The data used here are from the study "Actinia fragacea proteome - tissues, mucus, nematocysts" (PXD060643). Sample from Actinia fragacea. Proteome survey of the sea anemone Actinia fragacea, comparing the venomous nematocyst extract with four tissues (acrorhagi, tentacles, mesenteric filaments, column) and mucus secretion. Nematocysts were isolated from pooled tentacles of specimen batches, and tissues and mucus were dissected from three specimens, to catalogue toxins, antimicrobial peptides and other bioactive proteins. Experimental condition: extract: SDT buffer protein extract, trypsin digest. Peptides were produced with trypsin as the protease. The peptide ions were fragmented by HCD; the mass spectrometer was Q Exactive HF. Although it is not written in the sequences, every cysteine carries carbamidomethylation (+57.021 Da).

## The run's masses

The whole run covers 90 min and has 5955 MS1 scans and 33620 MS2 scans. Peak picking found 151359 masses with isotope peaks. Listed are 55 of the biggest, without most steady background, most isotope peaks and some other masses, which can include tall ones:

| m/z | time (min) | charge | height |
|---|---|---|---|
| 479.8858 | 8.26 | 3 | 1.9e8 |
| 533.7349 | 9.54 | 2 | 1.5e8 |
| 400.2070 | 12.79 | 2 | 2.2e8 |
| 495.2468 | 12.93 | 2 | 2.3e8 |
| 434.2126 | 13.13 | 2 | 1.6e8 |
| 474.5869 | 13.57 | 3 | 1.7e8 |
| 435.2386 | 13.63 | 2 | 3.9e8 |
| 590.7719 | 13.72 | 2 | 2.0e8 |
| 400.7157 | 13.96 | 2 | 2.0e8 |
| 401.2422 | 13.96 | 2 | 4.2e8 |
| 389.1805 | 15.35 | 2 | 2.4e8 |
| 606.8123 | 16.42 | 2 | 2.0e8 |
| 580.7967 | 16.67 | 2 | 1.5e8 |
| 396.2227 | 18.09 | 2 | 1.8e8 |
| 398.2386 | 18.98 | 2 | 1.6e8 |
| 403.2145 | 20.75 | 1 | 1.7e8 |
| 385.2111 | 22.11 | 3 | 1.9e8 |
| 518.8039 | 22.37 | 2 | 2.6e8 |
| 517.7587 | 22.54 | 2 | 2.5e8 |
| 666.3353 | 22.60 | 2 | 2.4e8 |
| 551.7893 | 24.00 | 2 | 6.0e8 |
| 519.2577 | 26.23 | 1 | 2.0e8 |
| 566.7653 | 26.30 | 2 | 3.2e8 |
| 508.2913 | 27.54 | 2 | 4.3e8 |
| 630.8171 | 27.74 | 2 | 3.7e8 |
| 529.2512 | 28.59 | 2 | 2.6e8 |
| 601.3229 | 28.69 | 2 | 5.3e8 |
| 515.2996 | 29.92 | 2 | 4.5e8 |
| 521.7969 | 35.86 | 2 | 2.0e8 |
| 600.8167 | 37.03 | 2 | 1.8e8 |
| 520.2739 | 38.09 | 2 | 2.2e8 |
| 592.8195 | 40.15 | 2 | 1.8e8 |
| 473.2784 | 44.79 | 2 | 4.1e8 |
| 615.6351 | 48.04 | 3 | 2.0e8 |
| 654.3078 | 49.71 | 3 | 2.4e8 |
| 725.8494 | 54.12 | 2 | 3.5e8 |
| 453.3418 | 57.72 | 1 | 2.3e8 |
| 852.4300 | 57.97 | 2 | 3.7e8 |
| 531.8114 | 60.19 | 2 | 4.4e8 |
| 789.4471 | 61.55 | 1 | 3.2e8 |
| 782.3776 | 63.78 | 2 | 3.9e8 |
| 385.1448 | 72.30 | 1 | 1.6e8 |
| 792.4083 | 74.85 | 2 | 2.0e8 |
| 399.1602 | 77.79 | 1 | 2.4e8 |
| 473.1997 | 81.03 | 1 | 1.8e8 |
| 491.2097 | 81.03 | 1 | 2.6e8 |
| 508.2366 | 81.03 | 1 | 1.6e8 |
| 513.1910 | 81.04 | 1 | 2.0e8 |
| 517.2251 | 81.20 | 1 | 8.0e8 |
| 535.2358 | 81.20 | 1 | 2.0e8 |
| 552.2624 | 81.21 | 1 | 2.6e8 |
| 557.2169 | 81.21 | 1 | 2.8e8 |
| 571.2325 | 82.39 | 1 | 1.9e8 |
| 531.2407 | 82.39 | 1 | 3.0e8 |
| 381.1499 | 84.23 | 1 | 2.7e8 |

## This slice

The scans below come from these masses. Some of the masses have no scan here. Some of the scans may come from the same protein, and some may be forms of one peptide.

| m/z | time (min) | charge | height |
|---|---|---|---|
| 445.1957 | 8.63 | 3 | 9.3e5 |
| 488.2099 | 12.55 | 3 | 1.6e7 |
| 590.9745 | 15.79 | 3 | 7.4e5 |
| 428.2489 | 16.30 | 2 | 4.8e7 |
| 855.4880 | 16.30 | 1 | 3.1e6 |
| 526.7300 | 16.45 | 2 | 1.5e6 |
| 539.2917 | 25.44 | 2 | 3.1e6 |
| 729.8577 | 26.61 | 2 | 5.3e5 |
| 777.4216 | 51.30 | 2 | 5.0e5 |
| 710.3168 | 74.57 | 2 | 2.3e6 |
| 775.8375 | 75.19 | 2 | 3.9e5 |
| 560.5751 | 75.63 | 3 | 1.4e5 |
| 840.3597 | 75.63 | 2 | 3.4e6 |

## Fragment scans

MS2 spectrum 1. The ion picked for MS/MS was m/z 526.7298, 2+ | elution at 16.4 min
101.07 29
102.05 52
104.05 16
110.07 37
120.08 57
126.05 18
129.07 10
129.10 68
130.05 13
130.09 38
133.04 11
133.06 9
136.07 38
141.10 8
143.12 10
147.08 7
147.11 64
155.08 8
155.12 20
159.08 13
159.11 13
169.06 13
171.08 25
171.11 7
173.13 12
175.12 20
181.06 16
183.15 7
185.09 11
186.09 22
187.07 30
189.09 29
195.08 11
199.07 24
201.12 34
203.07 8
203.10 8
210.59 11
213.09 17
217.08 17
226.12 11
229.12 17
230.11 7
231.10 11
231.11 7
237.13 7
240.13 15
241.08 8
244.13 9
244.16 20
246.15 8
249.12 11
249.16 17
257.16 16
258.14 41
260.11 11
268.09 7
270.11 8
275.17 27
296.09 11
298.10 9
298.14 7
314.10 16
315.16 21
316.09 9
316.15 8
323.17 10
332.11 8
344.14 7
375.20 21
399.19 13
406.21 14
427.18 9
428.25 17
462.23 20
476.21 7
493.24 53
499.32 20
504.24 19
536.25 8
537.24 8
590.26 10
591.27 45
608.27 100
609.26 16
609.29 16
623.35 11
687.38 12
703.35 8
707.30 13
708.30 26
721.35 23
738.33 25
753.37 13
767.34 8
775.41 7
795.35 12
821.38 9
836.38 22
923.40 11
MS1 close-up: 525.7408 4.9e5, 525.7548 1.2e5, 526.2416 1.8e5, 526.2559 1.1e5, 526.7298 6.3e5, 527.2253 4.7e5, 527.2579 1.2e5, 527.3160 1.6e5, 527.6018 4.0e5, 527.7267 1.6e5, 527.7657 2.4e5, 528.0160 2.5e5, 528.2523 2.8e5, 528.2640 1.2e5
Marked peaks:
101.07  imm Q
102.05  a1
104.05  imm M
129.10  y1-H2O
130.09  y1-NH3
147.11  y1
189.09  a2
199.07  b2-H2O
217.08  b2
257.16  y2-H2O
258.14  y2-NH3
275.17  y2
298.14  int. SDL-H2O
314.10  b3-H2O
316.15  int. SDL
332.11  b3
344.14  int. DLD
406.21  y3
427.18  b4-H2O
476.21  y4-NH3
493.24  y4
590.26  y5-H2O
608.27  y5
721.35  y6
836.38  y7
923.40  y8
Candidates:
- ESDLDSMQK (very strong, 99%)
Source protein: Tropomyosin-2-like (LOC116295717, A0A6P8I3W1, Actinia tenebrosa)

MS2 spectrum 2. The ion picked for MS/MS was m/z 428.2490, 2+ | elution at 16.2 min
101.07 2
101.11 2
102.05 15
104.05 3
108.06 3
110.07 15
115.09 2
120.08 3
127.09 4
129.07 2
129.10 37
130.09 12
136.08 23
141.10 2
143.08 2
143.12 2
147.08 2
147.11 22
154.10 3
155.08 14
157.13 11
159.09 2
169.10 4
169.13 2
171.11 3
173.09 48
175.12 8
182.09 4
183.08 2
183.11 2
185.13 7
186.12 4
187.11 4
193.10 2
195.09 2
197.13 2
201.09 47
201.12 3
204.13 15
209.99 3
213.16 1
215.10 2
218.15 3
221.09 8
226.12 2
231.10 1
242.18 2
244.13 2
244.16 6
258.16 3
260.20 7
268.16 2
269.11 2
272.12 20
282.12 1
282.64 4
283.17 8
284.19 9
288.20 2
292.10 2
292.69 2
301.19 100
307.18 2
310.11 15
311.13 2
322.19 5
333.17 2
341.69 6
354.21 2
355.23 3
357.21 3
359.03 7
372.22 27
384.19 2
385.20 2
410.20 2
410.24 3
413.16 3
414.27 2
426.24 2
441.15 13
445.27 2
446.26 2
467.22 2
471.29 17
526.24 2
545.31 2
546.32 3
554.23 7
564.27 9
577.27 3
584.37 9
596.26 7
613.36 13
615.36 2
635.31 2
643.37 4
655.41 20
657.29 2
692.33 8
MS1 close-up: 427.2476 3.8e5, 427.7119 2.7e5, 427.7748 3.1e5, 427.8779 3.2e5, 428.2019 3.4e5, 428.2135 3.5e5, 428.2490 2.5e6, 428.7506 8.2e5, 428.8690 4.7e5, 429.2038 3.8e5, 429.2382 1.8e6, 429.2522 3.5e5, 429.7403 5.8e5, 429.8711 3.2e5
Marked peaks:
101.11  imm K
102.05  imm E
127.09  int. PG-CO
129.10  y1-H2O
130.09  y1-NH3
141.10  int. AP-CO
143.12  int. VA-CO
147.11  y1
155.08  int. PG
157.13  int. AI-CO
169.10  int. AP
171.11  int. VA
173.09  a2
183.08  b2-H2O
185.13  int. AI
186.12  y2-H2O
187.11  y2-NH3
201.09  b2
204.13  y2
213.16  int. IV
226.12  int. APG
244.13  a3
268.16  int. VAP
272.12  b3
283.17  y3-H2O
284.19  int. AIV
292.69  y6^2+
301.19  y3
354.21  y4-H2O
355.23  int. AIVA
357.21  a4
372.22  y4
385.20  b4
471.29  y5
584.37  y6
655.41  y7
Candidates:
- AEAIVAPGK (very strong, 99%)
Source protein: Fructose-bisphosphate aldolase (LOC116288771, A0A6P8H7K2, Actinia tenebrosa)

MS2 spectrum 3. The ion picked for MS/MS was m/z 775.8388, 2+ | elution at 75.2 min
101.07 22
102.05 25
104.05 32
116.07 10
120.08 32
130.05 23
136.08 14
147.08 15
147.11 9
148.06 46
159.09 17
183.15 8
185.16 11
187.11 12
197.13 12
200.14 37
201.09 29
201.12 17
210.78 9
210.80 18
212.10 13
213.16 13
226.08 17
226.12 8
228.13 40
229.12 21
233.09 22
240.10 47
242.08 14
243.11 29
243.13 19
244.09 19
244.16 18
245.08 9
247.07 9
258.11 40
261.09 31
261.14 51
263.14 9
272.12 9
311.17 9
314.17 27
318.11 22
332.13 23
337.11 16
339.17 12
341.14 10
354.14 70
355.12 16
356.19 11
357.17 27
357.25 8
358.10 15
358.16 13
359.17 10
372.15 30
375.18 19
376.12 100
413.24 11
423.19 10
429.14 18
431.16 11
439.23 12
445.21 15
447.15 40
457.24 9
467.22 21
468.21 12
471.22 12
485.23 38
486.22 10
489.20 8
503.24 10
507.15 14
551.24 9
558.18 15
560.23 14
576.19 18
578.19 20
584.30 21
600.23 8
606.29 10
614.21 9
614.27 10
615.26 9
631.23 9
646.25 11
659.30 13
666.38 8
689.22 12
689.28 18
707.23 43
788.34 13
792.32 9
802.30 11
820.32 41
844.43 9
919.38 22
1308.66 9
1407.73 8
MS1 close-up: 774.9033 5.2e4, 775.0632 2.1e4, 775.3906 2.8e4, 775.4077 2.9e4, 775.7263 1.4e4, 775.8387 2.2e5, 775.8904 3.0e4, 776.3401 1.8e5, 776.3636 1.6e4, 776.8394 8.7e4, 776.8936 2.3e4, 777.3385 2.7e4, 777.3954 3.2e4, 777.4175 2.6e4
Marked peaks:
101.07  imm Q
102.05  imm E
104.05  imm M
130.05  y1-H2O
148.06  y1
233.09  a2
243.13  y2-H2O
261.09  b2
261.14  y2
314.17  int. AEL
318.11  int. DMA
332.13  int. MAE
354.14  int. EQN-H2O
356.19  int. QNL
357.17  y3-H2O
358.10  b3-H2O
358.16  y3-NH3
372.15  int. EQN
375.18  y3
376.12  b3
413.24  int. AELV
445.21  int. MAEL
447.15  int. EDMA
471.22  int. VEQN
485.23  y4-H2O
486.22  y4-NH3
503.24  y4
507.15  b4
578.19  b5
614.27  y5-H2O
615.26  y5-NH3
689.22  b6-H2O
707.23  b6
792.32  a7
802.30  b7-H2O
820.32  b7
844.43  y7
919.38  b8
Candidates:
- MEDMAELVEQNLE (very strong, 99%)
Source protein: Tropomyosin-2-like (LOC116295717, A0A6P8I3W1, Actinia tenebrosa)

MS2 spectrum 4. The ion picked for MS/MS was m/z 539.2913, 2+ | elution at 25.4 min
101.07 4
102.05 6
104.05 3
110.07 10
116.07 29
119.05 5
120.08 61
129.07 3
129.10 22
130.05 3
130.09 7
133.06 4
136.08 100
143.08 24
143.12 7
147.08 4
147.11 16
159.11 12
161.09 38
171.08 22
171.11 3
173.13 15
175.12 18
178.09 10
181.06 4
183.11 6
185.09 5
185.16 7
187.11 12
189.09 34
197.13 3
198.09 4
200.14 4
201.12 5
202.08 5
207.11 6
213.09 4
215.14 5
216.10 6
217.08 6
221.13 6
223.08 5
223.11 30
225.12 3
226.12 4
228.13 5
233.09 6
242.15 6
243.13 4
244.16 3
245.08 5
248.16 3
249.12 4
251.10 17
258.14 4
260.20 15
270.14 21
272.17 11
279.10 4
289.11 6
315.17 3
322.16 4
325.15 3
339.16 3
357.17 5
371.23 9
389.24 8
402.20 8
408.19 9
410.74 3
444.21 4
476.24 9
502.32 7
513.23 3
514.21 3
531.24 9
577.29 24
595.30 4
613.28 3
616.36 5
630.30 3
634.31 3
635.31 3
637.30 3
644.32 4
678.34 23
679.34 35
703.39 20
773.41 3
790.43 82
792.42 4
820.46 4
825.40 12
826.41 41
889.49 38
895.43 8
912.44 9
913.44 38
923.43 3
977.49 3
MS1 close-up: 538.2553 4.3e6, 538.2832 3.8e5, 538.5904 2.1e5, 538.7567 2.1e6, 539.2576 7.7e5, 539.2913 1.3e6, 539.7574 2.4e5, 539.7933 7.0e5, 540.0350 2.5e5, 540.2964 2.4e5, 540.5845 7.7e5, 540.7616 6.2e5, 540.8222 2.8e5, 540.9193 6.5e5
Marked peaks:
102.05  imm E
129.10  y1-H2O
130.09  y1-NH3
147.11  y1
161.09  a2
171.08  b2-H2O
189.09  b2
260.20  y2
270.14  b3-H2O
289.11  int. SSN
315.17  int. SNL
357.17  b4-H2O
371.23  y3-H2O
389.24  y3
402.20  int. SSNL
444.21  b5-H2O
502.32  y4
616.36  y5
703.39  y6
790.43  y7
889.49  y8
Candidates:
- STVSSNLELK (very strong, 99%)
Source protein: SH3 domain-binding glutamic acid-rich-like protein 3 (LOC116303172, A0A6P8IQ09, Actinia tenebrosa)

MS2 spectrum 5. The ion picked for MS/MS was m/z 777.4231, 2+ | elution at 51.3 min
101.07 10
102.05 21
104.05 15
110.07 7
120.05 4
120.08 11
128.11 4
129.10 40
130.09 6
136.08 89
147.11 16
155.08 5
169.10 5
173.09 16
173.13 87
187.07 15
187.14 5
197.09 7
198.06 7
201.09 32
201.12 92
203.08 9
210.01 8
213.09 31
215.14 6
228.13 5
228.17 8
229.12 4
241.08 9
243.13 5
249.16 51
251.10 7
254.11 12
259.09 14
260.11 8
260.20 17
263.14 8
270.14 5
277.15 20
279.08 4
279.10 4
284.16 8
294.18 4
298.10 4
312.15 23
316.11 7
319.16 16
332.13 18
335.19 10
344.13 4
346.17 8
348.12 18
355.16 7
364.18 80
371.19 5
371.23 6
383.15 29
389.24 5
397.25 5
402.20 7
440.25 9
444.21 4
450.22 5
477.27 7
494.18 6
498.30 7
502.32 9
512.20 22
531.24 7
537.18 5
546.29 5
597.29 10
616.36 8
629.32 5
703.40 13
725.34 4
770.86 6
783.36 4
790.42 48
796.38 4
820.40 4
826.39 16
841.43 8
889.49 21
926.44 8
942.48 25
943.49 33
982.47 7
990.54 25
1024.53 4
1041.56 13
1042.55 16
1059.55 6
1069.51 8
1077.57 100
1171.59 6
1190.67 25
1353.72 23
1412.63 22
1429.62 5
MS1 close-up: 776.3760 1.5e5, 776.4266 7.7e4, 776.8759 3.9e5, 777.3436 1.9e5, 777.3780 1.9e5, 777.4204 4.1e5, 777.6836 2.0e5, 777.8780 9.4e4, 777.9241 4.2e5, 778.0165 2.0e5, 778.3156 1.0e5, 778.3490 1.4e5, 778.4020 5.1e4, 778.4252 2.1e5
Relative to scan 4, this peptide measures about 476.26 Da heavier. Recurring here: scan 4's y1, y2, y3, y4, y5, y6, y7 and y8.
Marked peaks:
102.05  imm E
129.10  y1-H2O
130.09  y1-NH3
136.08  imm Y
147.11  y1
173.13  a2
201.12  b2
215.14  int. LE-CO
228.13  int. NL
243.13  int. LE
249.16  int. YI-CO
260.20  y2
263.14  int. VY
277.15  int. YI
346.17  b3-H2O
364.18  b3
371.23  y3-H2O
389.24  y3
402.20  int. SSNL
444.21  int. SNLE
477.27  b4
502.32  y4
546.29  b5-H2O
616.36  y5
703.40  y6
790.42  y7
889.49  y8
990.54  y9
1059.55  y10-H2O
1077.57  y10
1190.67  y11
1353.72  y12
Candidates:
- TVYISTVSSNLELK (very strong, 99%)
Source protein: SH3 domain-binding glutamic acid-rich-like protein 3 (LOC116303172, A0A6P8IQ09, Actinia tenebrosa)

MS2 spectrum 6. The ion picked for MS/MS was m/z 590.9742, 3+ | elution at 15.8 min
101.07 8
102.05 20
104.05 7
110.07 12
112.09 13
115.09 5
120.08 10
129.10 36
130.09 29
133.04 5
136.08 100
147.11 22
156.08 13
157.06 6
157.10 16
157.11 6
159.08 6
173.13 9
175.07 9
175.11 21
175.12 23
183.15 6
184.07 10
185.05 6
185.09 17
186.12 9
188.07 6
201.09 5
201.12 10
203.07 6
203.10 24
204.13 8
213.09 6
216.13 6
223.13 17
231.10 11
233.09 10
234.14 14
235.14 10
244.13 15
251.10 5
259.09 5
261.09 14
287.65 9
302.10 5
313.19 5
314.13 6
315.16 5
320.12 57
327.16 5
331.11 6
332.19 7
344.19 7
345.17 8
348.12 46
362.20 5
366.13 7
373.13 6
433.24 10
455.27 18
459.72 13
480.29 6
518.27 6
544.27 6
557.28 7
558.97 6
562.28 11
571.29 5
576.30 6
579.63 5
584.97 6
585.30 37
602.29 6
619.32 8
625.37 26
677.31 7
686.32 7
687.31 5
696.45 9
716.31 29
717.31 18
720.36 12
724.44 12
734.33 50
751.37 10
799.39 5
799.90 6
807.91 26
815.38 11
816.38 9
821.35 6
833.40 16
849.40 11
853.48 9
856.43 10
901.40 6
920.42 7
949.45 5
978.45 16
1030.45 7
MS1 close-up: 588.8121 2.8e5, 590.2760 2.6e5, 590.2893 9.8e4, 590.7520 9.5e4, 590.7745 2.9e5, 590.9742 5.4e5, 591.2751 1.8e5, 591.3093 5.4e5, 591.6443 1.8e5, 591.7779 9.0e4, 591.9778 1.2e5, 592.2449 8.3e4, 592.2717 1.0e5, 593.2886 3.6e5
Marked peaks:
102.05  imm E
112.09  imm R-NH3
157.11  y1-H2O
175.12  y1
223.13  y3^2+
287.65  y4^2+
313.19  b6^2+
455.27  b4
459.72  y7^2+
557.28  y4-NH3
584.97  precursor-H2O^3+
585.30  precursor-NH3^3+
602.29  y10^2+
625.37  b6
686.32  y5-NH3
696.45  a7
724.44  b7
751.37  y13^2+
799.39  y14-NH3^2+
799.90  y14-NH3^2+ 13C
807.91  y14^2+
853.48  b8
901.40  y7-NH3
1030.45  y8-NH3
Candidates:
- RLANIGVENTEENRR (very strong, 99%)
Source protein: Fructose-bisphosphate aldolase (LOC116288771, A0A6P8H7K2, Actinia tenebrosa)

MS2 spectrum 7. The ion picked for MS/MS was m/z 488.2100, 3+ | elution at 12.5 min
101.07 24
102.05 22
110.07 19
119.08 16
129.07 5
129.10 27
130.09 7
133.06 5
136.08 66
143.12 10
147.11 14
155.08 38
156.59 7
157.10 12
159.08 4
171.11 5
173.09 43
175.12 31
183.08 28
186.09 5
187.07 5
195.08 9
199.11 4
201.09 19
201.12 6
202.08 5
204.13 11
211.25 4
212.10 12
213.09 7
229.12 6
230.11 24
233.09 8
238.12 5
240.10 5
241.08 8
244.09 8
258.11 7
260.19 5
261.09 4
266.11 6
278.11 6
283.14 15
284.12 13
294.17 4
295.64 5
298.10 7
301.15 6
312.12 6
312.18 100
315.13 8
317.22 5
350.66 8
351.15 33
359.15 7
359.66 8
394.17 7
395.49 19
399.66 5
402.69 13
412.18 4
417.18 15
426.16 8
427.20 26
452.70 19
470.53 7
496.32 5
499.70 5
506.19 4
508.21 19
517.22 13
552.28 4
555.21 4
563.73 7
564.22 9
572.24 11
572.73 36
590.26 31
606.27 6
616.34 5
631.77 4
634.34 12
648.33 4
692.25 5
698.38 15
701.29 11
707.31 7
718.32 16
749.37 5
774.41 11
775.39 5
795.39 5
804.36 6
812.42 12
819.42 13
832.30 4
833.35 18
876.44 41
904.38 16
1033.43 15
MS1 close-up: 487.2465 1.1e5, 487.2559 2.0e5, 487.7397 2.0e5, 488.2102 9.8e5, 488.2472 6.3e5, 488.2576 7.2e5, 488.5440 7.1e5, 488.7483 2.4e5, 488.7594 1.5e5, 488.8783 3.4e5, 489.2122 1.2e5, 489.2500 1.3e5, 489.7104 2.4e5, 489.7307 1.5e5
Marked peaks:
101.07  imm Q
102.05  a1
110.07  imm H
136.08  imm Y
156.59  y2^2+
159.08  int. AD-CO
173.09  a2
175.12  y1
183.08  b2-H2O
187.07  int. AD
201.09  b2
212.10  int. TQ-H2O
230.11  int. TQ
240.10  int. QE-H2O
244.09  int. DQ
258.11  int. QE
283.14  int. ATQ-H2O
284.12  b3-H2O
294.17  y2-H2O
295.64  y4^2+
301.15  int. ATQ
312.18  y2
315.13  int. ADQ
350.66  y5-H2O^2+
351.15  y5-NH3^2+
359.15  int. TQE
359.66  y5^2+
412.18  b4-H2O
417.18  y6^2+
427.20  y3
452.70  y7^2+
508.21  y8-H2O^2+
517.22  y8^2+
572.24  y9-H2O^2+
572.73  y9-NH3^2+
590.26  y4
631.77  y10^2+
701.29  y5-NH3
718.32  y5
833.35  y6
904.38  y7
1033.43  y8
Candidates:
- EATQEADQYDHR (very strong, 99%)
Source protein: Tropomyosin-2-like (LOC116295717, A0A6P8I3W1, Actinia tenebrosa)

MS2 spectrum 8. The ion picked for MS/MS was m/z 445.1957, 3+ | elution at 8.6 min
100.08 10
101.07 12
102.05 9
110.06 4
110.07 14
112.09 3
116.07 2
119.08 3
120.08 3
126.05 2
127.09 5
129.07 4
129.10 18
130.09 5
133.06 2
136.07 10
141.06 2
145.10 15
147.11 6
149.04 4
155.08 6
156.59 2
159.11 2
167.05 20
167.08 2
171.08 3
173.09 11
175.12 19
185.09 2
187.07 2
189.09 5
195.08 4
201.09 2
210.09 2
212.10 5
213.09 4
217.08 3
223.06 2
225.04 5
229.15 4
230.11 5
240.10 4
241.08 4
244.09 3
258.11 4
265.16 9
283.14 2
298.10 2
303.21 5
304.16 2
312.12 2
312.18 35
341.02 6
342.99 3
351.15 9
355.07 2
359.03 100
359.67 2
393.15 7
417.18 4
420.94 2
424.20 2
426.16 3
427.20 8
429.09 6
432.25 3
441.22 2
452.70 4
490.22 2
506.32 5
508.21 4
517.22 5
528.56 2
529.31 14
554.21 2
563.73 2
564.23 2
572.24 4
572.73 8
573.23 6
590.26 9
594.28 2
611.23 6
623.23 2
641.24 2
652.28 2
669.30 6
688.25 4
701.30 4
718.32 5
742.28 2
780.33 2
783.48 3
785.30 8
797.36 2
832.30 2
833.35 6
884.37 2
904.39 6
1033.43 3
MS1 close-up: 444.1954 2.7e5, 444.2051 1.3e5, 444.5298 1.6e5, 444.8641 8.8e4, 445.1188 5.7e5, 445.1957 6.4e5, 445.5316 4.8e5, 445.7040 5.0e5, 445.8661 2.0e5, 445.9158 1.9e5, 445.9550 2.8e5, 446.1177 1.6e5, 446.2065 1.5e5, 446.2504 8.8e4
Compared with scan 7, the neutral mass is about 129.04 Da lighter. Recurring here: that scan's y5, y5^2+, y6, y6^2+, y7, y7^2+, y8 and y8^2+.
Marked peaks:
101.07  imm Q
102.05  imm E
110.07  imm H
112.09  imm R-NH3
136.07  imm Y
145.10  a2
155.08  b2-H2O
156.59  y2^2+
173.09  b2
175.12  y1
283.14  b3-H2O
312.18  y2
351.15  y5-NH3^2+
359.67  y5^2+
417.18  y6^2+
427.20  y3
452.70  y7^2+
508.21  y8-H2O^2+
517.22  y8^2+
572.24  y9-H2O^2+
572.73  y9-NH3^2+
590.26  y4
701.30  y5-NH3
718.32  y5
833.35  y6
904.39  y7
1033.43  y8
Candidates:
- ATQEADQYDHR (very strong, 99%)
Source protein: Tropomyosin-2-like (LOC116295717, A0A6P8I3W1, Actinia tenebrosa)

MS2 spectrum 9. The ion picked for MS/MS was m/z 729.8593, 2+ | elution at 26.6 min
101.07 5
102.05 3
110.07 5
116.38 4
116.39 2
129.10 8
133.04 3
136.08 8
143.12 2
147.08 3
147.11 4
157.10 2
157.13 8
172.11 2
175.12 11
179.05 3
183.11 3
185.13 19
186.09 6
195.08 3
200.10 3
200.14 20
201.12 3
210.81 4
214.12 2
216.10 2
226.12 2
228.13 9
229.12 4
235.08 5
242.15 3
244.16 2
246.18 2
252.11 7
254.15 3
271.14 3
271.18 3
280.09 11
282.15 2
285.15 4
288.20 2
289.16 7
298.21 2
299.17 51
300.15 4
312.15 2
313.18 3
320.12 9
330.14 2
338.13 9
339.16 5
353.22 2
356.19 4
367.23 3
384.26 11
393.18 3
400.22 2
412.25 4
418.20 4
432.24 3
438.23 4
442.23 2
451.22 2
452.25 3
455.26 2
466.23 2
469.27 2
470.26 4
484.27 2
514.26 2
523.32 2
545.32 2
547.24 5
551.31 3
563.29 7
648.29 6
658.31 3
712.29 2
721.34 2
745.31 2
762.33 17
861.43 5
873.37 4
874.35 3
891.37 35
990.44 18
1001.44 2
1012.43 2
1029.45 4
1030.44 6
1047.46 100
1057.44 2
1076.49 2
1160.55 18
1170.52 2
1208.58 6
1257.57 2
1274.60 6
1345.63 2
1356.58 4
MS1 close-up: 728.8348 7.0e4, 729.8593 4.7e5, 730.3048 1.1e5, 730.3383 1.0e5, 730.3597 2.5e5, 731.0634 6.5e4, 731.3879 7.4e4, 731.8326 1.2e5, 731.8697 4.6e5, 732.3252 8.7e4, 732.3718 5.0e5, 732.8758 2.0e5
Marked peaks:
102.05  imm E
129.10  int. GV-CO
157.10  int. GV
157.13  a2
175.12  y1
185.13  b2
186.09  int. AN
200.14  int. NI-CO
201.12  int. VE-CO
216.10  int. NT
228.13  int. NI
229.12  int. VE
271.18  a3
285.15  int. NIG
289.16  y2
299.17  b3
356.19  int. ANIG
384.26  a4
412.25  b4
418.20  y3
452.25  b5-NH3
469.27  b5
547.24  y4
551.31  b6-NH3
648.29  y5
721.34  precursor-NH3^2+
745.31  y6-NH3
762.33  y6
873.37  y7-H2O
874.35  y7-NH3
891.37  y7
990.44  y8
1029.45  y9-H2O
1030.44  y9-NH3
1047.46  y9
1160.55  y10
1257.57  y11-NH3
1274.60  y11
1345.63  y12
Candidates:
- LANIGVENTEENR (very strong, 99%)
Source protein: Fructose-bisphosphate aldolase (LOC116288771, A0A6P8H7K2, Actinia tenebrosa)

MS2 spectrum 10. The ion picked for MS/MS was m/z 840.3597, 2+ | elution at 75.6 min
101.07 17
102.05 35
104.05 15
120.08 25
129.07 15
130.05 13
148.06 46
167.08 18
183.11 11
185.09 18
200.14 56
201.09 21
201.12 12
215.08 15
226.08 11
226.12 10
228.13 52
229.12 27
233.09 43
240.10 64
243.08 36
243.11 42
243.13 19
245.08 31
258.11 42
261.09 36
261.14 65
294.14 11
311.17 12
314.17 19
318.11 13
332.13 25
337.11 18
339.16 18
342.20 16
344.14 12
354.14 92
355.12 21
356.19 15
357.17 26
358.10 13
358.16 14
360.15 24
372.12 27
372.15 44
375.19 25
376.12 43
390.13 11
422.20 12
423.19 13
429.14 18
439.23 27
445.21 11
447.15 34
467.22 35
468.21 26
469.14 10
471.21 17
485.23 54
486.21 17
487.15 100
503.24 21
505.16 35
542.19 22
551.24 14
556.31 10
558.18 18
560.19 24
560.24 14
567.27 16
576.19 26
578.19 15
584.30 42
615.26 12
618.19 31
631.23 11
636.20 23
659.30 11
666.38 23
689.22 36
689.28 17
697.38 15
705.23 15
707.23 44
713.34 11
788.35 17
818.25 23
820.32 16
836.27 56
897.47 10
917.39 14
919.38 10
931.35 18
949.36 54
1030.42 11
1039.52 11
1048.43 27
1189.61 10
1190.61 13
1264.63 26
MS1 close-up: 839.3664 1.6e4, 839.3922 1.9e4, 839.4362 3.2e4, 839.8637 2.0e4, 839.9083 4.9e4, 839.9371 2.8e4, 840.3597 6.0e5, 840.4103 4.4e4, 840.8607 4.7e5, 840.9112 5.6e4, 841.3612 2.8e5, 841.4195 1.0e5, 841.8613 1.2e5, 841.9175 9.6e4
Compared with scan 3, this peptide measures about 129.04 Da heavier. The peaks in common include scan 3's y1, y2, y3 and y4. Shifted by that mass: that scan's b2 to 390.13 (b3 here), b3 to 505.16 (b4 here), b4 to 636.20 (b5 here), b5 to 707.23 (b6 here), b6 to 836.27 (b7 here).
Marked peaks:
101.07  imm Q
102.05  a1
104.05  imm M
130.05  y1-H2O
148.06  y1
233.09  a2
243.08  b2-H2O
243.13  y2-H2O
261.09  b2
261.14  y2
314.17  int. AEL
318.11  int. DMA
332.13  int. MAE
342.20  int. ELV
354.14  int. EQN-H2O
356.19  int. QNL
357.17  y3-H2O
358.10  int. MED-H2O
358.16  y3-NH3
372.12  b3-H2O
372.15  int. EQN
375.19  y3
376.12  int. MED
390.13  b3
445.21  int. MAEL
447.15  int. EDMA
471.21  int. VEQN
485.23  y4-H2O
486.21  y4-NH3
487.15  b4-H2O
503.24  y4
505.16  b4
615.26  y5-NH3
618.19  b5-H2O
636.20  b5
689.22  b6-H2O
707.23  b6
713.34  y6-H2O
836.27  b7
931.35  b8-H2O
949.36  b8
1030.42  b9-H2O
1048.43  b9
Candidates:
- EMEDMAELVEQNLE (very strong, 99%)
Source protein: Tropomyosin-2-like (LOC116295717, A0A6P8I3W1, Actinia tenebrosa)

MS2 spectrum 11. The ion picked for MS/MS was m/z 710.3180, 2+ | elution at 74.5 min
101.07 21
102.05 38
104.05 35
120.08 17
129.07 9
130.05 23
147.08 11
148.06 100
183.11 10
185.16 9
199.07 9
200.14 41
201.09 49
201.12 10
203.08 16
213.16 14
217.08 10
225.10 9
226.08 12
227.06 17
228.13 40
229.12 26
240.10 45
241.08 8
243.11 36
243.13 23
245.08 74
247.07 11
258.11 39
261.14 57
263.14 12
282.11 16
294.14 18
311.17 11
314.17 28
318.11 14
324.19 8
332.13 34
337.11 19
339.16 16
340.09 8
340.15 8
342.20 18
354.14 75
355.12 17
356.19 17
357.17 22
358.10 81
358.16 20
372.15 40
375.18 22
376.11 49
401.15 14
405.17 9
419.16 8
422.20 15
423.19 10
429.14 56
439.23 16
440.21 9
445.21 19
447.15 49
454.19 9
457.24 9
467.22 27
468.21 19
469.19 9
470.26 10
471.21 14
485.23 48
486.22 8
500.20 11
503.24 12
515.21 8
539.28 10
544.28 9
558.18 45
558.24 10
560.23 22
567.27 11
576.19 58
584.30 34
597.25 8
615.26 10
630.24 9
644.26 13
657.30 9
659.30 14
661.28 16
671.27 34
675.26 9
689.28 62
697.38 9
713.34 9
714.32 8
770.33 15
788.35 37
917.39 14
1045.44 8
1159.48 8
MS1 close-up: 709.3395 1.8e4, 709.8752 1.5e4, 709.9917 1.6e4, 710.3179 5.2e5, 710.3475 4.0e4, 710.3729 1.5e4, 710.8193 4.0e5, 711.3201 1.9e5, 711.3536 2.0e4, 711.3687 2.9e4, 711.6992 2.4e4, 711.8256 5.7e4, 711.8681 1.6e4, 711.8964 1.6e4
Against scan 3, the neutral mass is about 131.04 Da lighter. Recurring here: that scan's y1, y2, y3 and y4. Moved by the same mass: that scan's b3 to 245.08 (b2 here), b4 to 376.11 (b3 here), b5 to 447.15 (b4 here), b6 to 576.19 (b5 here), b7 to 689.28 (b6 here).
Marked peaks:
101.07  imm Q
102.05  a1
104.05  imm M
130.05  y1-H2O
148.06  y1
185.16  int. LV-CO
200.14  int. NL-CO
201.09  int. AE
201.12  int. VE-CO
203.08  int. MA
213.16  int. LV
217.08  a2
227.06  b2-H2O
228.13  int. NL
229.12  int. VE
240.10  int. EQ-H2O
243.11  int. QN
243.13  y2-H2O
245.08  b2
247.07  int. DM
258.11  int. EQ
261.14  y2
314.17  int. AEL
318.11  int. DMA
324.19  int. ELV-H2O
332.13  int. MAE
342.20  int. ELV
354.14  int. EQN-H2O
356.19  int. QNL
357.17  y3-H2O
358.10  b3-H2O
358.16  y3-NH3
372.15  int. EQN
375.18  y3
376.11  b3
419.16  a4
429.14  b4-H2O
445.21  int. MAEL
447.15  b4
470.26  int. LVEQ
471.21  int. VEQN
485.23  y4-H2O
486.22  y4-NH3
503.24  y4
558.18  b5-H2O
576.19  b5
615.26  y5-NH3
661.28  a6
671.27  b6-H2O
689.28  b6
713.34  y6-H2O
714.32  y6-NH3
770.33  b7-H2O
788.35  b7
917.39  b8
1045.44  b9
1159.48  b10
Candidates:
- EDMAELVEQNLE (very strong, 99%)
Source protein: Tropomyosin-2-like (LOC116295717, A0A6P8I3W1, Actinia tenebrosa)

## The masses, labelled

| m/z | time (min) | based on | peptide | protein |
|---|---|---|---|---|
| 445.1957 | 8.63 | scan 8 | ATQEADQYDHR | Tropomyosin-2-like (A0A6P8I3W1) |
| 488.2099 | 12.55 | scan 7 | EATQEADQYDHR | Tropomyosin-2-like (A0A6P8I3W1) |
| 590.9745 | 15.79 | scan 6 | RLANIGVENTEENRR | Fructose-bisphosphate aldolase (A0A6P8H7K2) |
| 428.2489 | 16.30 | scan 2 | AEAIVAPGK | Fructose-bisphosphate aldolase (A0A6P8H7K2) |
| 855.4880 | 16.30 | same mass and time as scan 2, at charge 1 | AEAIVAPGK | Fructose-bisphosphate aldolase (A0A6P8H7K2) |
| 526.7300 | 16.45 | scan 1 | ESDLDSMQK | Tropomyosin-2-like (A0A6P8I3W1) |
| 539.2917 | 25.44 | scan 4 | STVSSNLELK | SH3 domain-binding glutamic acid-rich-like protein 3 (A0A6P8IQ09) |
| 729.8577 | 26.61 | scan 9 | LANIGVENTEENR | Fructose-bisphosphate aldolase (A0A6P8H7K2) |
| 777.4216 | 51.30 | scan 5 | TVYISTVSSNLELK | SH3 domain-binding glutamic acid-rich-like protein 3 (A0A6P8IQ09) |
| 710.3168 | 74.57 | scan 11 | EDMAELVEQNLE | Tropomyosin-2-like (A0A6P8I3W1) |
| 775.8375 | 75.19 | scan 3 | MEDMAELVEQNLE | Tropomyosin-2-like (A0A6P8I3W1) |
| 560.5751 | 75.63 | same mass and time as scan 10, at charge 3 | EMEDMAELVEQNLE | Tropomyosin-2-like (A0A6P8I3W1) |
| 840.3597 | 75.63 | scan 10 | EMEDMAELVEQNLE | Tropomyosin-2-like (A0A6P8I3W1) |

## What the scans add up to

- Scans 1, 3, 7, 8, 10 and 11: 6 peptides of Tropomyosin-2-like (LOC116295717, A0A6P8I3W1, Actinia tenebrosa). These scans cover residues 48-56, 116-127 and 239-252 of its 252 residues.
- Scans 2, 6 and 9: 3 peptides of Fructose-bisphosphate aldolase (LOC116288771, A0A6P8H7K2, Actinia tenebrosa). These scans cover residues 17-25 and 40-54 of its 359 residues.
- Scans 4 and 5: 2 peptides of SH3 domain-binding glutamic acid-rich-like protein 3 (LOC116303172, A0A6P8IQ09, Actinia tenebrosa). These scans cover residues 5-18 of its 94 residues.